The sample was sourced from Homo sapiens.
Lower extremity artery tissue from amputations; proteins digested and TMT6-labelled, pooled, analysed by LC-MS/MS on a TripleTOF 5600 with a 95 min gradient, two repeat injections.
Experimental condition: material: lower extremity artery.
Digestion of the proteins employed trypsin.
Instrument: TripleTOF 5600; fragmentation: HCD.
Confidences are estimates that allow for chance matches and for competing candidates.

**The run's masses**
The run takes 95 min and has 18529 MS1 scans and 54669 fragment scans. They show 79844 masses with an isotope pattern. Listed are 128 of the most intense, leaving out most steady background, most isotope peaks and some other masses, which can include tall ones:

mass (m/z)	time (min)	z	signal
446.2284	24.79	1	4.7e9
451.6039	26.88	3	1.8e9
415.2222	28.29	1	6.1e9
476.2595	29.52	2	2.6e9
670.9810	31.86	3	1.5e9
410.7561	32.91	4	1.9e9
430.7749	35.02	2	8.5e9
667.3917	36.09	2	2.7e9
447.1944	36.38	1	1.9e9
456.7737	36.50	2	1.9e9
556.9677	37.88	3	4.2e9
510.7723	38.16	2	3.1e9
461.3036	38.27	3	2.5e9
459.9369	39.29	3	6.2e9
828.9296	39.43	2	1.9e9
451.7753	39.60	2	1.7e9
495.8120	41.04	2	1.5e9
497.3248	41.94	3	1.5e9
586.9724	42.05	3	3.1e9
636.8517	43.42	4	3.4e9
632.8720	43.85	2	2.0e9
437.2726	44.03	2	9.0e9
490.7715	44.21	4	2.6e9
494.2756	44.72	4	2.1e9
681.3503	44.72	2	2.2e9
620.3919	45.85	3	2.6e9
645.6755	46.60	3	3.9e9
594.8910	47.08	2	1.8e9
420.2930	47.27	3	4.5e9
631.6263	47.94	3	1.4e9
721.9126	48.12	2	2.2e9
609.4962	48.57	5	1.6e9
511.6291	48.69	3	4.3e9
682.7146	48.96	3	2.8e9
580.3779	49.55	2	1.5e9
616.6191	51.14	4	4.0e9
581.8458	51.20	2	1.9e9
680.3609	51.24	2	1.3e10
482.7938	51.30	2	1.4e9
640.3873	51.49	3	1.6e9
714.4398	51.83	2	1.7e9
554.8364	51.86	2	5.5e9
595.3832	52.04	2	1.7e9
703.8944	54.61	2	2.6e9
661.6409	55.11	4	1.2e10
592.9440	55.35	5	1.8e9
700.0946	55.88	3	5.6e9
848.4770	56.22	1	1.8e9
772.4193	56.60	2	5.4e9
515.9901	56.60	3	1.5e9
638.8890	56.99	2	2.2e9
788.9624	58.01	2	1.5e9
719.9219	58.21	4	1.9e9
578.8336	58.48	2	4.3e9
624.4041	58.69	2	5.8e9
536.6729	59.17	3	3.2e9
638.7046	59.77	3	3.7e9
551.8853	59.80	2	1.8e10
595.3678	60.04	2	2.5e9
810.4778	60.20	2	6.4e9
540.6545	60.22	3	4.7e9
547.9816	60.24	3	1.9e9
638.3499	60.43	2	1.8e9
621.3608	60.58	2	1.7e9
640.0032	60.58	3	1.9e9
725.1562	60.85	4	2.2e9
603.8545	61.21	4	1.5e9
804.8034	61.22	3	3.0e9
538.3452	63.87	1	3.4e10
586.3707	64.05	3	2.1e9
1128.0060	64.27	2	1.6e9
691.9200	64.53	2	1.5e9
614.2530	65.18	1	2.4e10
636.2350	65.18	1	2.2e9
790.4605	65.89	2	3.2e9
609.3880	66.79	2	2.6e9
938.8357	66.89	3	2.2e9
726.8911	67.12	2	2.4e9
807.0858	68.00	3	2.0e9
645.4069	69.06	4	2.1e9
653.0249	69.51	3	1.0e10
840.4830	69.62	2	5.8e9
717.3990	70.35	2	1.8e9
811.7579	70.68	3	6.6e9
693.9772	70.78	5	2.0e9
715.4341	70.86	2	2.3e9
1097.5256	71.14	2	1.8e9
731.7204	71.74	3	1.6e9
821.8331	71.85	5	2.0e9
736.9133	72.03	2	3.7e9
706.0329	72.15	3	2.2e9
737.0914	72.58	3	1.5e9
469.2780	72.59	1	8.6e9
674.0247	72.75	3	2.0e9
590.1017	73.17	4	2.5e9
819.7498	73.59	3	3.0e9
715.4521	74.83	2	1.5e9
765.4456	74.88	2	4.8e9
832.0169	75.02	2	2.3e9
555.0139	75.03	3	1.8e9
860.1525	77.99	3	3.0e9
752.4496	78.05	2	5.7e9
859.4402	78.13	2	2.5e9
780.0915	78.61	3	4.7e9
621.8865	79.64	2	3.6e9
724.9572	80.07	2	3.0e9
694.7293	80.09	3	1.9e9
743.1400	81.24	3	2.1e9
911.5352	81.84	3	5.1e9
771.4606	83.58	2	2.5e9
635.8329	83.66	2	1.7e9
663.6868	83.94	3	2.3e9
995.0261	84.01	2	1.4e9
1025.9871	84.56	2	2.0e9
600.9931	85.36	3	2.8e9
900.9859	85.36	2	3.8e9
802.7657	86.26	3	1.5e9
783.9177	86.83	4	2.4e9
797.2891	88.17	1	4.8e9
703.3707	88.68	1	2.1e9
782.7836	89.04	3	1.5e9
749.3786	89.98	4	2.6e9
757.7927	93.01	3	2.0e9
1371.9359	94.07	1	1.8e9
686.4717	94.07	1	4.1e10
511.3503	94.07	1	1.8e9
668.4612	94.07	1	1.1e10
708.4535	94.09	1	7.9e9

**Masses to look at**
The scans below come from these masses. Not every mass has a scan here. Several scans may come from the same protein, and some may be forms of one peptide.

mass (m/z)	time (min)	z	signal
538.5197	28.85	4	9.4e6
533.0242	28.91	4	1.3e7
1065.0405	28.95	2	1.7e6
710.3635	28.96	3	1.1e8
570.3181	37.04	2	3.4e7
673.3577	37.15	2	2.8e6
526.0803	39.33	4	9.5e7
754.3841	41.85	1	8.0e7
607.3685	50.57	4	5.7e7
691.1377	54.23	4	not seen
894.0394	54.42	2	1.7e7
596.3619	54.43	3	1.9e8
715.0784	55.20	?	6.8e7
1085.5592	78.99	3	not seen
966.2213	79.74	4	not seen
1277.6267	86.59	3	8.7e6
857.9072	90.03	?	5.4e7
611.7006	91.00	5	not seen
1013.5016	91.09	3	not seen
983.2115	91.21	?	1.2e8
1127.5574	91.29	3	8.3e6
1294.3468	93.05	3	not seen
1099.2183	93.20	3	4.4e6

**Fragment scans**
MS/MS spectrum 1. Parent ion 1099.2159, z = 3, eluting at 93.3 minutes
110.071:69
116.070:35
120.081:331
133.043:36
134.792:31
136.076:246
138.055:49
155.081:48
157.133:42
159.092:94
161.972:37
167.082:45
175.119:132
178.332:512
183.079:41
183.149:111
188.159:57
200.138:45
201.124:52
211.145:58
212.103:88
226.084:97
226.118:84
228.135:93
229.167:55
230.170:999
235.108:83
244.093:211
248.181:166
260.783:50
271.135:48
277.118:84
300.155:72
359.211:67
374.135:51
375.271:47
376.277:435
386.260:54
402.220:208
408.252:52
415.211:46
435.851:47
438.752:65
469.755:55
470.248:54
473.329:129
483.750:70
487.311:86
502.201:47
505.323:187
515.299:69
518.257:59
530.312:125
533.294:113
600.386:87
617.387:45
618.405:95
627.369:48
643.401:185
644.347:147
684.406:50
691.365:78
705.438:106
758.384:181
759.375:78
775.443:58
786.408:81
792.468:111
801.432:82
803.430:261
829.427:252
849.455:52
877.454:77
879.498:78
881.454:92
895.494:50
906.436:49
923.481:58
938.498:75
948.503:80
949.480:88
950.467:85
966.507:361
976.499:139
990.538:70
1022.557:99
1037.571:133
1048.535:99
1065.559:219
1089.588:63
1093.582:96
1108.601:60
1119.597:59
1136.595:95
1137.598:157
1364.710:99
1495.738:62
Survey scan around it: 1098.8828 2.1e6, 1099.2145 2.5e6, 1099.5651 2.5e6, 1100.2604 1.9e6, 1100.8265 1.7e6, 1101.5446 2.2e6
Assigned peaks:
230.170: tag ion
376.277: y1
120.081: Imm-F
136.076: Imm-Y
505.323: y2
1037.571: y8
792.468: y5
705.438: y4
1022.557: b6
1093.582: b7
618.405: y3
600.386: b3
487.311: b2
879.498: y6
300.155: internal ALD
1108.601: y9
775.443: y5-NH3
923.481: b5
895.494: a5
133.043: Imm-C(cam)
Suggested sequence: EK(+229.16)LC(+57.02)YVALDFEQEMAMAASSSSLEK(+229.16)
Match confidence: 99%

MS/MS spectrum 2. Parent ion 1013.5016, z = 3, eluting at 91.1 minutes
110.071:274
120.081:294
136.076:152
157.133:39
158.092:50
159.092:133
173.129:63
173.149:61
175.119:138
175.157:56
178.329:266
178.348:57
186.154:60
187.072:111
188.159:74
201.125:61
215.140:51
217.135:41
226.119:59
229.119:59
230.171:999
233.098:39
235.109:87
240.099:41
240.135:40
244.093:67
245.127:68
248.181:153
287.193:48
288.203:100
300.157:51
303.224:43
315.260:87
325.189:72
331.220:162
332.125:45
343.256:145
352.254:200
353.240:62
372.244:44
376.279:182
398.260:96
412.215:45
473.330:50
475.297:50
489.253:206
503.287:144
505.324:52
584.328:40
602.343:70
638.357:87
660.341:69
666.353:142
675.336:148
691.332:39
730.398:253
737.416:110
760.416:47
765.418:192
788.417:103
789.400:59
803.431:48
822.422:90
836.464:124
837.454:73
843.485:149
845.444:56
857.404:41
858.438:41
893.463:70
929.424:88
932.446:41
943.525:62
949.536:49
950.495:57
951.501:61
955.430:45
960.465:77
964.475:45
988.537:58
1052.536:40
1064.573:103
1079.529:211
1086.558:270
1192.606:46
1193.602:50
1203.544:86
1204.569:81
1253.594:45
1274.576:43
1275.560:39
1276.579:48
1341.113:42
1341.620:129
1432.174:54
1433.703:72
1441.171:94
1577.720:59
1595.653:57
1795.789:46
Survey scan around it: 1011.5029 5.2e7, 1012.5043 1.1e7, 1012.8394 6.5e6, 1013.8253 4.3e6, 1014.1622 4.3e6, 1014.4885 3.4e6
Against scan 1, this peptide measures about 257.14 Da lighter. Shared peaks include that scan's y1 and y2. Shifted by that mass: that scan's b5 to 666.353 (b3 here), b6 to 765.418 (b4 here).
Assigned peaks:
230.171: tag ion
120.081: Imm-F
765.418: b4
376.279: y1
136.076: Imm-Y
343.256: b1
503.287: b2
666.353: b3
836.464: b5
1064.573: b7
638.357: a3
315.260: a1
505.324: y2
475.297: a2
949.536: b6
Suggested sequence: (+229.16)-LC(+57.02)YVALDFEQEMAMAASSSSLEK(+229.16)
Match confidence: 90%

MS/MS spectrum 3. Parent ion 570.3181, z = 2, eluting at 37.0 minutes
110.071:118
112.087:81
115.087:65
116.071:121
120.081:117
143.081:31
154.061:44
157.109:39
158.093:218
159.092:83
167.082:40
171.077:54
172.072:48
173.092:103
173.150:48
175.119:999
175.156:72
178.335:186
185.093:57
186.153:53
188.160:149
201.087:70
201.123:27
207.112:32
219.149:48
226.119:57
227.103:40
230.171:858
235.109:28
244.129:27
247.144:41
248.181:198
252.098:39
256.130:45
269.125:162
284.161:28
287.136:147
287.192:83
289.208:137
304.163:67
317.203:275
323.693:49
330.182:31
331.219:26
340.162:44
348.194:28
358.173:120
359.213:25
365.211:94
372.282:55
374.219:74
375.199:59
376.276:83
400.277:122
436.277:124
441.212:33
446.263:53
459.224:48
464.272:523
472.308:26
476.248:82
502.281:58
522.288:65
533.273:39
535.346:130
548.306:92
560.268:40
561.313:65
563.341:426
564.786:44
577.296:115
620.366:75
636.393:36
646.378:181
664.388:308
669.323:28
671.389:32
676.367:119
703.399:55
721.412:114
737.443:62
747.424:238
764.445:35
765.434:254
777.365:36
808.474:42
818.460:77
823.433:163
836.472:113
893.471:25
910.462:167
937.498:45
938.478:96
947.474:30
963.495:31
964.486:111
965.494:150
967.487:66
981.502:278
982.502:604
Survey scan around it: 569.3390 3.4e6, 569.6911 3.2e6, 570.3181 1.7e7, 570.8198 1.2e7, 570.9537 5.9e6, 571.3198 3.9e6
Assigned peaks: none
Suggested sequence: no peptide assigned

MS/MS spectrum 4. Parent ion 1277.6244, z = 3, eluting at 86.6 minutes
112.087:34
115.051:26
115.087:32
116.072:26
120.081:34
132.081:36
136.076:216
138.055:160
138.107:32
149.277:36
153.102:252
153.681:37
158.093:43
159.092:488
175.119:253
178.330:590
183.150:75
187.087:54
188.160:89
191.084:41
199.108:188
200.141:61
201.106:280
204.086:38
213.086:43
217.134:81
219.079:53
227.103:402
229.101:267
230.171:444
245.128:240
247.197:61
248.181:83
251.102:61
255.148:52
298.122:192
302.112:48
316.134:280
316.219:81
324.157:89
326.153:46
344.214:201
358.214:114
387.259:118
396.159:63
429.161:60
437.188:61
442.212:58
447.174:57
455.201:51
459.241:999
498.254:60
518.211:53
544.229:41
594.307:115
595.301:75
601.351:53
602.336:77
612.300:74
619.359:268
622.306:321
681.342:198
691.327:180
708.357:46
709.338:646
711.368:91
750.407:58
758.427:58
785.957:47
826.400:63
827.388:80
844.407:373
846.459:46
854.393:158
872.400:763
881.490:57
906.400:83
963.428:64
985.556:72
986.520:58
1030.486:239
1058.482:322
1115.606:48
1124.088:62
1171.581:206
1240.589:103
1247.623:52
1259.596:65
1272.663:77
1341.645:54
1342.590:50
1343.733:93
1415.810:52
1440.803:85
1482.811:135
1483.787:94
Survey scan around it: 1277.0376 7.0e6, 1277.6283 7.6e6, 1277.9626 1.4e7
Assigned peaks:
459.241: b2
872.400: b5
709.338: b4
159.092: Imm-W
230.171: tag ion
227.103: internal PE
844.407: a5
1058.482: b6
622.306: b3
316.134: internal PMS
201.106: internal PM-CO
619.359: y5
229.101: internal PM
175.119: y1
245.128: y2-NH3
1030.486: a6
136.076: Imm-Y
344.214: b1
681.342: a4
298.122: internal PMS-H2O
199.108: internal TP
691.327: b4-H2O
854.393: b5-H2O
1482.811: y13-NH3
594.307: a3
358.214: y3-NH3
1240.589: b8-H2O
324.157: internal PEP
316.219: a1
602.336: y5-NH3
1272.663: y11-NH3
612.300: internal PITGEN
985.556: y8-NH3
251.102: internal YS
498.254: internal PITGE
758.427: y6-NH3
442.212: b2-NH3
447.174: internal MPMS
1341.645: b9-H2O
219.079: internal MS
518.211: internal PMSMA
601.351: y5-H2O
455.201: internal PEPM
326.153: internal PMP
158.093: y1-NH3
544.229: internal PMPMS
191.084: internal MS-CO
112.087: Imm-R-NH3
120.081: Imm-F
Suggested sequence: (+229.16)-NDYSYWLSTPEPMPMSMAPITGENIRPFISR as its M+1 isotope
Match confidence: 90%

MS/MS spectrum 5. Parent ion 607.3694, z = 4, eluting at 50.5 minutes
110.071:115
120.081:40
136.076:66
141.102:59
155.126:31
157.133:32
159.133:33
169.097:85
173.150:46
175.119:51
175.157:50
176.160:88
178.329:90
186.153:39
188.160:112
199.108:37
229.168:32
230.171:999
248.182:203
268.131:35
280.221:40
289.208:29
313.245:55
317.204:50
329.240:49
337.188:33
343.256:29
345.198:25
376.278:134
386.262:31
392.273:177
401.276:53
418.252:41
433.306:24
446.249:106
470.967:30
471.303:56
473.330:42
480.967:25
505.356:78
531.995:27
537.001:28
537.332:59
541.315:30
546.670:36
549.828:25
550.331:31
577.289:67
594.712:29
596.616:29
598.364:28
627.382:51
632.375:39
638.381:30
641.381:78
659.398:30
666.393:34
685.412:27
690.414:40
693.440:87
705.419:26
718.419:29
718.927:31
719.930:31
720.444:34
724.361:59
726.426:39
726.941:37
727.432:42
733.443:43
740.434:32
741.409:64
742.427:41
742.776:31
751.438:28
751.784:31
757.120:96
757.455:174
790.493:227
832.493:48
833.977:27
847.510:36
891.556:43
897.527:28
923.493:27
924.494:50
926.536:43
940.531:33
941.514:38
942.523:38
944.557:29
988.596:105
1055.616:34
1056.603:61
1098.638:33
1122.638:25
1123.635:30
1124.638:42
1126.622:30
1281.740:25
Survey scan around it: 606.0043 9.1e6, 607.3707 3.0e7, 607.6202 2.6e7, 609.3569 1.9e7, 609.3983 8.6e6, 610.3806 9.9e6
Assigned peaks: none
Suggested sequence: no reliable match

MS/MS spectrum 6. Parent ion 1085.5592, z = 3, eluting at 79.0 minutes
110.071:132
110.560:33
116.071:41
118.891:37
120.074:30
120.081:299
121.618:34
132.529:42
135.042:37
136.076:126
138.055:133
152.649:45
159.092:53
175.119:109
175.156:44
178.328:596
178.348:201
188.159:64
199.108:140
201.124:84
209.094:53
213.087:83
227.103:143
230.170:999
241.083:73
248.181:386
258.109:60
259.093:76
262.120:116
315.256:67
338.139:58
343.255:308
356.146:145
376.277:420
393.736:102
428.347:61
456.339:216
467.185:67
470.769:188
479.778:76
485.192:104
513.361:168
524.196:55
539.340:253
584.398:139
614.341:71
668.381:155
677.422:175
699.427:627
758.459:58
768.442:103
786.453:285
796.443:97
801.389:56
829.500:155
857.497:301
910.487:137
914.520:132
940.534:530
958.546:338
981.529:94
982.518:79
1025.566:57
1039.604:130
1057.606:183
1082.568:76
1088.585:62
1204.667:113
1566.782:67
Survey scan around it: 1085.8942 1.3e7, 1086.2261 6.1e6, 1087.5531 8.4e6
Assigned peaks:
230.170: tag ion
699.427: b5
940.534: b8-H2O
376.277: y1
958.546: b8
343.255: b1
857.497: b7
120.081: Imm-F
786.453: b6
539.340: y2
456.339: b2
1057.606: b9
513.361: b3
668.381: y3
829.500: a7
356.146: internal EPE
227.103: internal EP
199.108: internal EP-CO
584.398: b4
910.487: y5
1039.604: b9-H2O
136.076: Imm-Y
262.120: internal FN
1204.667: b10
485.192: internal EPEE
768.442: b6-H2O
796.443: y4
981.529: y6
201.124: internal TV
1082.568: y7
259.093: internal EE
241.083: internal EE-H2O
315.256: a1
428.347: a2
258.109: internal QE
758.459: a6
209.094: internal EP-H2O
Suggested sequence: (+229.16)-LLGADSATVFNIQEPEEETANQEYK(+229.16)
Match confidence: 99%

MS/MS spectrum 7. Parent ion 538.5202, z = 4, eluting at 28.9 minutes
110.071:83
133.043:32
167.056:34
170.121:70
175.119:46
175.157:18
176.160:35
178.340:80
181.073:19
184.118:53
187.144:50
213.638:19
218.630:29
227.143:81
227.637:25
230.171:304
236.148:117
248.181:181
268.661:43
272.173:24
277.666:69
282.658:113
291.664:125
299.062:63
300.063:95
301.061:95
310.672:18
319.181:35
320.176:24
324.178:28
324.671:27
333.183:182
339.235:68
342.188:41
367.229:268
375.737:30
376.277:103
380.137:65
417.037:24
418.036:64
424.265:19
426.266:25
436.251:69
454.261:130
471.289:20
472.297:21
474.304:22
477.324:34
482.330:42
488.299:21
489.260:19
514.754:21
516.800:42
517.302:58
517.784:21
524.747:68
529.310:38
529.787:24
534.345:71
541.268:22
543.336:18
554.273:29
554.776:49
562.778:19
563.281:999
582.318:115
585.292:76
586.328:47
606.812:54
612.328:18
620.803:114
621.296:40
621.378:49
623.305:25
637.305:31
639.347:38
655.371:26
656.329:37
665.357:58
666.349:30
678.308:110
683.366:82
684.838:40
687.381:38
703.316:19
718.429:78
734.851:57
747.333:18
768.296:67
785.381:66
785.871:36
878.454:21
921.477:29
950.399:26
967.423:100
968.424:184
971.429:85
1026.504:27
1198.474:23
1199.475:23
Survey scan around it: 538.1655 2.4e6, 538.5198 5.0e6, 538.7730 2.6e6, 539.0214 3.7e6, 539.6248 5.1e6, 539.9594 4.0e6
Assigned peaks: none
Suggested sequence: no reliable match

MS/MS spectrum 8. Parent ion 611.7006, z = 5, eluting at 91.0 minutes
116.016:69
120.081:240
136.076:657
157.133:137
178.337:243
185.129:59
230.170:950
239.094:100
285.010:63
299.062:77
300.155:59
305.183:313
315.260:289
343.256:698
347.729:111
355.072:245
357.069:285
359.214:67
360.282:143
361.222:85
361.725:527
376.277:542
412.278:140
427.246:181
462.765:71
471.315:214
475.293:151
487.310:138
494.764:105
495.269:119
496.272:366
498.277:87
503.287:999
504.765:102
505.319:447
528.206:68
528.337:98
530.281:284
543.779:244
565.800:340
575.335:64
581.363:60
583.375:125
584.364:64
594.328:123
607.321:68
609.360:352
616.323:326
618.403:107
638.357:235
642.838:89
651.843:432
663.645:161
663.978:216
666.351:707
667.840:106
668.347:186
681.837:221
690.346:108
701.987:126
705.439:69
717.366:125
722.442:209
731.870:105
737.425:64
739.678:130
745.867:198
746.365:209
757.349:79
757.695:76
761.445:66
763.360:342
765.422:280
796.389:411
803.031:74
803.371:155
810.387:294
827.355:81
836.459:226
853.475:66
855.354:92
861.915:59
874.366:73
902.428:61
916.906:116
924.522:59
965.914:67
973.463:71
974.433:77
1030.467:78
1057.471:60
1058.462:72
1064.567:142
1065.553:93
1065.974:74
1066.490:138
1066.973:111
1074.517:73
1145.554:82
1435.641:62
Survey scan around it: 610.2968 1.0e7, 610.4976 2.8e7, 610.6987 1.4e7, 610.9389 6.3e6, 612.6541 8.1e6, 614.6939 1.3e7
Assigned peaks:
503.287: b2
230.170: tag ion
666.351: b3
343.256: b1
136.076: Imm-Y
376.277: y1
505.319: y2
315.260: a1
765.422: b4
120.081: Imm-F
638.357: a3
836.459: b5
475.293: a2
1064.567: b7
487.310: y2-H2O
618.403: y3
1145.554: y19++
705.439: y4
737.425: a4
300.155: internal ALD
Suggested sequence: (+229.16)-LC(+57.02)YVALDFEQEMAM(+15.99)AASSSSLEK(+229.16)
Match confidence: 50%
Lower-ranked matches: (+229.16)-LC(+57.02)YVALDFEQEM(+15.99)AMAASSSSLEK(+229.16) - 40%

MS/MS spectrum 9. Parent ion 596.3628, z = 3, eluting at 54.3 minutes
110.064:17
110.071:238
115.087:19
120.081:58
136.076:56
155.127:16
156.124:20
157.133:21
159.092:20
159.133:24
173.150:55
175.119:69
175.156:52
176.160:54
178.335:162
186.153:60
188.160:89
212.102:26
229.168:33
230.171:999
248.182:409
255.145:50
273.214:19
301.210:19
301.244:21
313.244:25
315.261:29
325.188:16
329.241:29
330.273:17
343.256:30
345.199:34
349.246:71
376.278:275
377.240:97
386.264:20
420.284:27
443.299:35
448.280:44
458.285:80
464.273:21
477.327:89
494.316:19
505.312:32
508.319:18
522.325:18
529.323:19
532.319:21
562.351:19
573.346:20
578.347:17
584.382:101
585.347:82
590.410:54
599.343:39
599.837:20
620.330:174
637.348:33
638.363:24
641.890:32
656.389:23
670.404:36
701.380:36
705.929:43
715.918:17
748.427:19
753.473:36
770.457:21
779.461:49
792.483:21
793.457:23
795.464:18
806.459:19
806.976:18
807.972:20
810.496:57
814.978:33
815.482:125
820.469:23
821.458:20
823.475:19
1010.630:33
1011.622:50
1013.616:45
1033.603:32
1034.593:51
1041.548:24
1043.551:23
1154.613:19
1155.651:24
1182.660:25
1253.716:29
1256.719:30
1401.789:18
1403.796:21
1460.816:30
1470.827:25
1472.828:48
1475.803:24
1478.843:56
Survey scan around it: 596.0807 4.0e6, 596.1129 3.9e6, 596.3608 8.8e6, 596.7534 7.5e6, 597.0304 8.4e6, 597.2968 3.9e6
Assigned peaks:
230.171: tag ion
376.278: y1
620.330: b4
584.382: y6++
377.240: b1
477.327: y2
349.246: a1
120.081: Imm-F
810.496: y5
136.076: Imm-Y
590.410: y3
1034.593: b6
448.280: b2
705.929: y9++
599.343: b7++
753.473: y4
670.404: y8++
641.890: y7++
420.284: a2
793.457: y5-NH3
792.483: y5-H2O
Suggested sequence: (+229.16)-FAGDK(+229.16)GYLTK(+229.16)
Match confidence: 99%

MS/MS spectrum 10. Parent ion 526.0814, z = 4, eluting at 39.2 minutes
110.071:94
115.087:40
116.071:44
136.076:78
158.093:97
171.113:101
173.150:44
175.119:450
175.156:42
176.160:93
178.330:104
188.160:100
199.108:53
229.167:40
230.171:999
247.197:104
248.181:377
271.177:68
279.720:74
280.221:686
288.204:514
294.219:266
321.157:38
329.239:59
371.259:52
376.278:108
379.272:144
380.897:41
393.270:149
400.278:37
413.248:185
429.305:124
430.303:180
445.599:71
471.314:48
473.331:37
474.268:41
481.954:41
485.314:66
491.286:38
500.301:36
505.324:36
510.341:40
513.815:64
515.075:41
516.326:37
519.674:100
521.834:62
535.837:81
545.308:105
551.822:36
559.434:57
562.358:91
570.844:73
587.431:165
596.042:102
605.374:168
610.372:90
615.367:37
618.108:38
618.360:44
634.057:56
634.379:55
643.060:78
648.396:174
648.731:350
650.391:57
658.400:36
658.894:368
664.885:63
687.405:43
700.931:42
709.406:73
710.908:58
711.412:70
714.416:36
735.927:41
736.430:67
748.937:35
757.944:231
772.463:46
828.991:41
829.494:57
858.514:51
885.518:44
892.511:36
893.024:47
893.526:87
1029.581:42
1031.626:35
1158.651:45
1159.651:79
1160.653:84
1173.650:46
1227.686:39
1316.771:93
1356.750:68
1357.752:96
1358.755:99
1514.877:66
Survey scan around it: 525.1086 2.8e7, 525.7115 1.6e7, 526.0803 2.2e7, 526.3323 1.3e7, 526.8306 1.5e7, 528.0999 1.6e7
Assigned peaks: none
Suggested sequence: no reliable match

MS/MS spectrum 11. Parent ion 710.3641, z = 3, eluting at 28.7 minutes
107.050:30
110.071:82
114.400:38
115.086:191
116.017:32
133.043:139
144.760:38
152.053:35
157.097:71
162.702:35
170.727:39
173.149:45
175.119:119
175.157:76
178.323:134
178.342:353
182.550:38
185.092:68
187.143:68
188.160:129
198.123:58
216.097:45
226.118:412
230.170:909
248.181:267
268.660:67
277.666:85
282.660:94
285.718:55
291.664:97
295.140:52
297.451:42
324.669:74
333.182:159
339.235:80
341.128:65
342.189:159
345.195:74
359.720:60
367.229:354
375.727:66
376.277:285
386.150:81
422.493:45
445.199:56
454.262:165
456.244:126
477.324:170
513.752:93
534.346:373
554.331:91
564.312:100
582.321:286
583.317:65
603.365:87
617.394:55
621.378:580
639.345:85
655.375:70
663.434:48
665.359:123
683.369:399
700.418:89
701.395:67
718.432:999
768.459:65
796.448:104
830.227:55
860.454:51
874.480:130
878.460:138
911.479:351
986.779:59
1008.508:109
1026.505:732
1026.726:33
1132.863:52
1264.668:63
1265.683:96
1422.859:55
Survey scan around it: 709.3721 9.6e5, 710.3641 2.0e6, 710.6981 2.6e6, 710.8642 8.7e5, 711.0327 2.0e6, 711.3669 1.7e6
Assigned peaks:
718.432: y5
230.170: tag ion
1026.505: b7
621.378: y4
226.118: internal PQ
683.369: b4
534.346: y3
367.229: b1
911.479: b6
582.321: b3
376.277: y1
477.324: y2
454.262: b2
333.182: b4-H2O++
342.189: b4++
133.043: Imm-C(cam)
878.460: y6
456.244: b6++
665.359: b4-H2O
796.448: b5
564.312: b3-H2O
291.664: b3++
282.660: b3-H2O++
513.752: b7++
554.331: a3
700.418: y5-H2O
603.365: y4-H2O
110.071: Imm-H
386.150: internal PQC(+57.02)
339.235: a1
157.097: internal PS-CO
655.375: a4
185.092: internal PS
768.459: a5
359.720: y5++
198.123: internal PQ-CO
860.454: y6-H2O
216.097: internal SQ
Suggested sequence: (+229.16)-HSQTIDDPQC(+57.02)PSGTK(+229.16)
Match confidence: 99%

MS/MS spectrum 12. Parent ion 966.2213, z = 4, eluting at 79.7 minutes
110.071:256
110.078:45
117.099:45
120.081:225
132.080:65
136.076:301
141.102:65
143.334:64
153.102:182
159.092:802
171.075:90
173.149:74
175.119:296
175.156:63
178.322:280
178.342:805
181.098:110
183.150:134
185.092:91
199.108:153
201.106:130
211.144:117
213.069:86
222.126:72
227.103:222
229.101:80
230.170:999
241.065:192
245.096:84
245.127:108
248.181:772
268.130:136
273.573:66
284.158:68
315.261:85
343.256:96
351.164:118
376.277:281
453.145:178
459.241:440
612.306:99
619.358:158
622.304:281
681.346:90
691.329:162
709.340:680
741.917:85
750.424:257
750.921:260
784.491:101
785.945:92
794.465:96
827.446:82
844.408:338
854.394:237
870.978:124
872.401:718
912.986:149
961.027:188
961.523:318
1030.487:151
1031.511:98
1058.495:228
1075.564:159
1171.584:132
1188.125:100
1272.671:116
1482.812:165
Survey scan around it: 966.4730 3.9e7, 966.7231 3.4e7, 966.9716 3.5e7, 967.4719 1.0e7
Assigned peaks:
230.170: tag ion
159.092: Imm-W
872.401: b5
709.340: b4
459.241: b2
844.408: a5
136.076: Imm-Y
175.119: y1
622.304: b3
750.921: y13++ isotope
750.424: y13++
854.394: b5-H2O
1058.495: b6
120.081: Imm-F
1482.812: y13-NH3
691.329: b4-H2O
619.358: y5
1030.487: a6
1171.584: b7
1272.671: y11-NH3
245.127: y2-NH3
785.945: y14++
681.346: a4
741.917: y13-NH3++
Suggested sequence: (+229.16)-NDYSYWLSTPEPM(+15.99)PM(+15.99)SMAPITGENIRPFISR
Match confidence: 35%
Lower-ranked matches: (+229.16)-NDYSYWLSTPEPM(+15.99)PMSM(+15.99)APITGENIRPFISR - 25%; (+229.16)-NDYSYWLSTPEPMPM(+15.99)SM(+15.99)APITGENIRPFISR - 25%

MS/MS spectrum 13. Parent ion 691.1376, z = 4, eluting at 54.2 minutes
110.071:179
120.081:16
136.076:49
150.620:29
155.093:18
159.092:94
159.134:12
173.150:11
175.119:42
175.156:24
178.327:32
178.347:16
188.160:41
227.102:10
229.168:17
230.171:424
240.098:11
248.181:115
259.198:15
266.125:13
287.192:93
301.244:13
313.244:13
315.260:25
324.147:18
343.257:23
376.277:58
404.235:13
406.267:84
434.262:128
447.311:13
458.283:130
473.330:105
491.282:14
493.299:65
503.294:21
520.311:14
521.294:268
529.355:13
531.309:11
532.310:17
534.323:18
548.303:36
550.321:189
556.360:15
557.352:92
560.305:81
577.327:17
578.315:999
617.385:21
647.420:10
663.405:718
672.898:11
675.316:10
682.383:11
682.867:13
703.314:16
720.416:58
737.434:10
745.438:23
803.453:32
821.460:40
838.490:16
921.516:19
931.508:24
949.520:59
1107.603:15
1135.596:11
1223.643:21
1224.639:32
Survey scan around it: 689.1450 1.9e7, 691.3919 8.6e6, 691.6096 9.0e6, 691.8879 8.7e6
Assigned peaks:
230.171: tag ion
110.071: Imm-H
458.283: b2
473.330: y2
159.092: Imm-W
557.352: b3
949.520: b6
376.277: y1
720.416: b4
136.076: Imm-Y
821.460: b5
803.453: b5-H2O
315.260: a1
931.508: b6-H2O
343.257: b1
745.438: y9++
617.385: y7++
1107.603: a7
529.355: a3
672.898: y8-NH3++
1135.596: b7
Suggested sequence: (+229.16)-LDVYTQWHQQSQSTK(+229.16)PK(+229.16)
Match confidence: 99%

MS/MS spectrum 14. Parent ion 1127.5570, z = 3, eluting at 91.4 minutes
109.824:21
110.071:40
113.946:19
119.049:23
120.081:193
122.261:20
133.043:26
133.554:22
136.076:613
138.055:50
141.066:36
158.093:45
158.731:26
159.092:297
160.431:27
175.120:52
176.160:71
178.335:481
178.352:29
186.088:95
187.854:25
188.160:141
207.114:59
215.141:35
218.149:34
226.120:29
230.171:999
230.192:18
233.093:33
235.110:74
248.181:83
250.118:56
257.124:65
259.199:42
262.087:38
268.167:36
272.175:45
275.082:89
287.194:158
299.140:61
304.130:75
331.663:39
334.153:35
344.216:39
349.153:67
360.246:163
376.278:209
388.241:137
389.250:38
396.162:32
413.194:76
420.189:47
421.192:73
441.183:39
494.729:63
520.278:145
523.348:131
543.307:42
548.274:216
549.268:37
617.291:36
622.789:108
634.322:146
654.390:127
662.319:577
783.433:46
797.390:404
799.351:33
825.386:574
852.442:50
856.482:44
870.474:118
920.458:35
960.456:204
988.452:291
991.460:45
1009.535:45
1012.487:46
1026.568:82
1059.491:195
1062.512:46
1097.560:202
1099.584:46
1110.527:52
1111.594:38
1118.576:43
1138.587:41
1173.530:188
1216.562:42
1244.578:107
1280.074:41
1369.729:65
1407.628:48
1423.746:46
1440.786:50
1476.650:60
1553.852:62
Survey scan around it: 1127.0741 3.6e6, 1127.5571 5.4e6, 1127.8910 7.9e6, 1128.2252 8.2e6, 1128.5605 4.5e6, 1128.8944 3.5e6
Assigned peaks:
230.171: tag ion
136.076: Imm-Y
662.319: b4
825.386: b5
797.390: a5
159.092: Imm-W
988.452: b6
548.274: b3
376.278: y1
960.456: a6
1059.491: b7
120.081: Imm-F
1173.530: b8
360.246: a2
287.194: b1
634.322: a4
520.278: a3
388.241: b2
523.348: y2
654.390: y3
870.474: y5
1244.578: b9
186.088: internal AN
275.082: internal C(+57.02)N
1026.568: y6
235.110: internal YA
421.192: internal SFW
349.153: internal YAN
257.124: internal ANA
1369.729: y9
1553.852: y11
1476.650: b11-H2O
207.114: internal YA-CO
1440.786: y10
852.442: y5-H2O
1407.628: b10
420.189: internal YANA
1423.746: y10-NH3
783.433: y4
1009.535: y6-NH3
158.093: internal AN-CO
259.199: a1
1138.587: y7-NH3
441.183: internal NYY
262.087: internal TC(+57.02)
215.141: internal TI
133.043: Imm-C(cam)
Suggested sequence: (+229.16)-GTC(+57.02)NYYANAYSFWLATIERSEMFK(+229.16)
Match confidence: 99%

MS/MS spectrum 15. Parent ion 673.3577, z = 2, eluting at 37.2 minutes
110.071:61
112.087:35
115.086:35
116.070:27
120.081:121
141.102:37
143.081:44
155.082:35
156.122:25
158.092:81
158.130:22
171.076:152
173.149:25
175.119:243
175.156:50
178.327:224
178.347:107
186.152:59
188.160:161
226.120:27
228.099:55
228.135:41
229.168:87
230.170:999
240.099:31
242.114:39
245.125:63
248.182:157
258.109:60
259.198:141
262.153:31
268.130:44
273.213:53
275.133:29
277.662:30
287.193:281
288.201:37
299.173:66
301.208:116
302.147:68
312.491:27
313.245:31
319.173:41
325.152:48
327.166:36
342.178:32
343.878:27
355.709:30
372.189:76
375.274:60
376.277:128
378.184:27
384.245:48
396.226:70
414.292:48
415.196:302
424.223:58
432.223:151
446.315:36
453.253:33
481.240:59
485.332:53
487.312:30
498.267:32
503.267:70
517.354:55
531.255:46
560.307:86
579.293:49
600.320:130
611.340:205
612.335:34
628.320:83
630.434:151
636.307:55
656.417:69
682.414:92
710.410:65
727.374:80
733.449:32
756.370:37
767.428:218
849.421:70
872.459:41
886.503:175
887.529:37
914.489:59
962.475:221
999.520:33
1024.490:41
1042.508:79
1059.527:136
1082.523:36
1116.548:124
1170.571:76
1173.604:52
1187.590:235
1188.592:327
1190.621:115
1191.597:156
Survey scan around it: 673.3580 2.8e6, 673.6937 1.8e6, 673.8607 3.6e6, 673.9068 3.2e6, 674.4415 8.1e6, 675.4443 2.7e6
Assigned peaks:
230.170: tag ion
415.196: y4-NH3
287.193: b1
175.119: y1
962.475: y10
767.428: b7
611.340: b5
886.503: a8
432.223: y4
259.198: a1
1059.527: y11
120.081: Imm-F
682.414: a6
158.092: y1-NH3
1042.508: y11-NH3
849.421: y9
302.147: y3-NH3
710.410: b6
245.125: y2-NH3
258.109: internal P(+15.99)GS
914.489: b8
481.240: internal PP(+15.99)GGVG
424.223: internal PP(+15.99)GGV
636.307: y6
228.099: internal P(+15.99)GG
579.293: y5
325.152: internal PP(+15.99)GG
384.245: b2
531.255: internal P(+15.99)GGVGF
268.130: internal PP(+15.99)G
319.173: y3
327.166: internal P(+15.99)GGV
112.087: Imm-R-NH3
262.153: y2
240.099: internal P(+15.99)GS-H2O
Suggested sequence: (+229.16)-GPP(+15.99)GGVGFP(+15.99)GSR
Match confidence: 90%

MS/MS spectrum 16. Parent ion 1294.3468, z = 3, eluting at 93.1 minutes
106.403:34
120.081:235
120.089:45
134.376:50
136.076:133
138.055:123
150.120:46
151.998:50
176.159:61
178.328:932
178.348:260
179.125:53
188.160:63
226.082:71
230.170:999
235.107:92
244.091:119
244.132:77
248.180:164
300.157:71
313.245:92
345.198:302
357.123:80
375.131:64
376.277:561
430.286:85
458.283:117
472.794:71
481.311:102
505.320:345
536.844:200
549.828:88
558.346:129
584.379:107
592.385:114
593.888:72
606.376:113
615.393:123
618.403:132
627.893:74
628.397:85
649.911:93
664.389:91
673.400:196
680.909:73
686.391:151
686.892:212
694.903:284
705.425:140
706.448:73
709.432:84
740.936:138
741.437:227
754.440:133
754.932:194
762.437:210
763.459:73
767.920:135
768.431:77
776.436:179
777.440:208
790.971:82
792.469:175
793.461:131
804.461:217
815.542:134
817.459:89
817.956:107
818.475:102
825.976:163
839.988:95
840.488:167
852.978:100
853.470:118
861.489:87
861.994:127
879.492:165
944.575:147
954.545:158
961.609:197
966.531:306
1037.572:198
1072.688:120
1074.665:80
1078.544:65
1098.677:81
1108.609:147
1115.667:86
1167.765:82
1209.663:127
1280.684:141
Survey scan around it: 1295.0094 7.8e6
Against scan 1, this peptide measures about 585.39 Da heavier. Recurring here: that scan's y1, y2, y3, y5, y6, y8 and y9. Moved by the same mass: scan 1's b2 to 1072.688 (b5 here).
Assigned peaks:
230.170: tag ion
376.277: y1
505.320: y2
966.531: y7
120.081: Imm-F
804.461: b9++
536.844: b5++
1037.572: y8
673.400: b7++
754.932: b8++
792.469: y5
840.488: b10++ isotope
879.492: y6
1108.609: y9
136.076: Imm-Y
618.403: y3
1072.688: b5
584.379: b6-H2O++
839.988: b10++
664.389: b7-H2O++
861.489: y6-H2O
1167.765: b6-H2O
300.157: internal ALD
Suggested sequence: DIK(+229.16)EK(+229.16)LC(+57.02)YVALDFEQEMAMAASSSSLEK(+229.16)
Match confidence: 99%

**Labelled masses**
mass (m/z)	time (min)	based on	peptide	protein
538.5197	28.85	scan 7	not assigned	-
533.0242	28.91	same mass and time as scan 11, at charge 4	(+229.16)-HSQTIDDPQC(+57.02)PSGTK(+229.16)	COL4A1
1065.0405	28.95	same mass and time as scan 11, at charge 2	(+229.16)-HSQTIDDPQC(+57.02)PSGTK(+229.16)	COL4A1
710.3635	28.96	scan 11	(+229.16)-HSQTIDDPQC(+57.02)PSGTK(+229.16)	COL4A1
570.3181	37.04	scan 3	not assigned	-
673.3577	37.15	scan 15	(+229.16)-GPP(+15.99)GGVGFP(+15.99)GSR	COL4A1
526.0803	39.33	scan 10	not assigned	-
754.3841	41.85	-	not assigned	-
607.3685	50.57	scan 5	not assigned	-
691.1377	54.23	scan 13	(+229.16)-LDVYTQWHQQSQSTK(+229.16)PK(+229.16)	PALLD
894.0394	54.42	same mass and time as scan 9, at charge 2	(+229.16)-FAGDK(+229.16)GYLTK(+229.16)	S100A10
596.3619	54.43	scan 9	(+229.16)-FAGDK(+229.16)GYLTK(+229.16)	S100A10
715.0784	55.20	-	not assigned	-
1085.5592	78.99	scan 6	(+229.16)-LLGADSATVFNIQEPEEETANQEYK(+229.16)	PALLD
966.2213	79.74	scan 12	(+229.16)-NDYSYWLSTPEPM(+15.99)PM(+15.99)SMAPITGENIRPFISR (site uncertain)	COL4A1
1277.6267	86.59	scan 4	(+229.16)-NDYSYWLSTPEPMPMSMAPITGENIRPFISR as its M+1 isotope	COL4A1
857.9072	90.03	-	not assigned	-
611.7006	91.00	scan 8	(+229.16)-LC(+57.02)YVALDFEQEMAM(+15.99)AASSSSLEK(+229.16) (site uncertain)	POTEI
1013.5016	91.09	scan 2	(+229.16)-LC(+57.02)YVALDFEQEMAMAASSSSLEK(+229.16)	POTEI
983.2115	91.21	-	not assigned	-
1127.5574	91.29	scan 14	(+229.16)-GTC(+57.02)NYYANAYSFWLATIERSEMFK(+229.16)	COL4A1
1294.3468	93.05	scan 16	DIK(+229.16)EK(+229.16)LC(+57.02)YVALDFEQEMAMAASSSSLEK(+229.16)	POTEI
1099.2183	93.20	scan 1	EK(+229.16)LC(+57.02)YVALDFEQEMAMAASSSSLEK(+229.16)	POTEI

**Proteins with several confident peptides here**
- Scans 1, 2, 8 and 16: 3 peptides of POTE ankyrin domain family member I (POTEI, P0CG38). These scans cover residues 911-938 of its 1075 residues.
- Scans 4, 11, 12, 14 and 15: 4 peptides of Collagen alpha-1(IV) chain (COL4A1, P02462). These scans cover residues 586-597, 1451-1465, 1517-1547 and 1620-1643 of its 1669 residues.
- Scans 6 and 13: 2 peptides of Palladin (PALLD, Q8WX93). These scans cover residues 936-960 and 1323-1339 of its 1383 residues.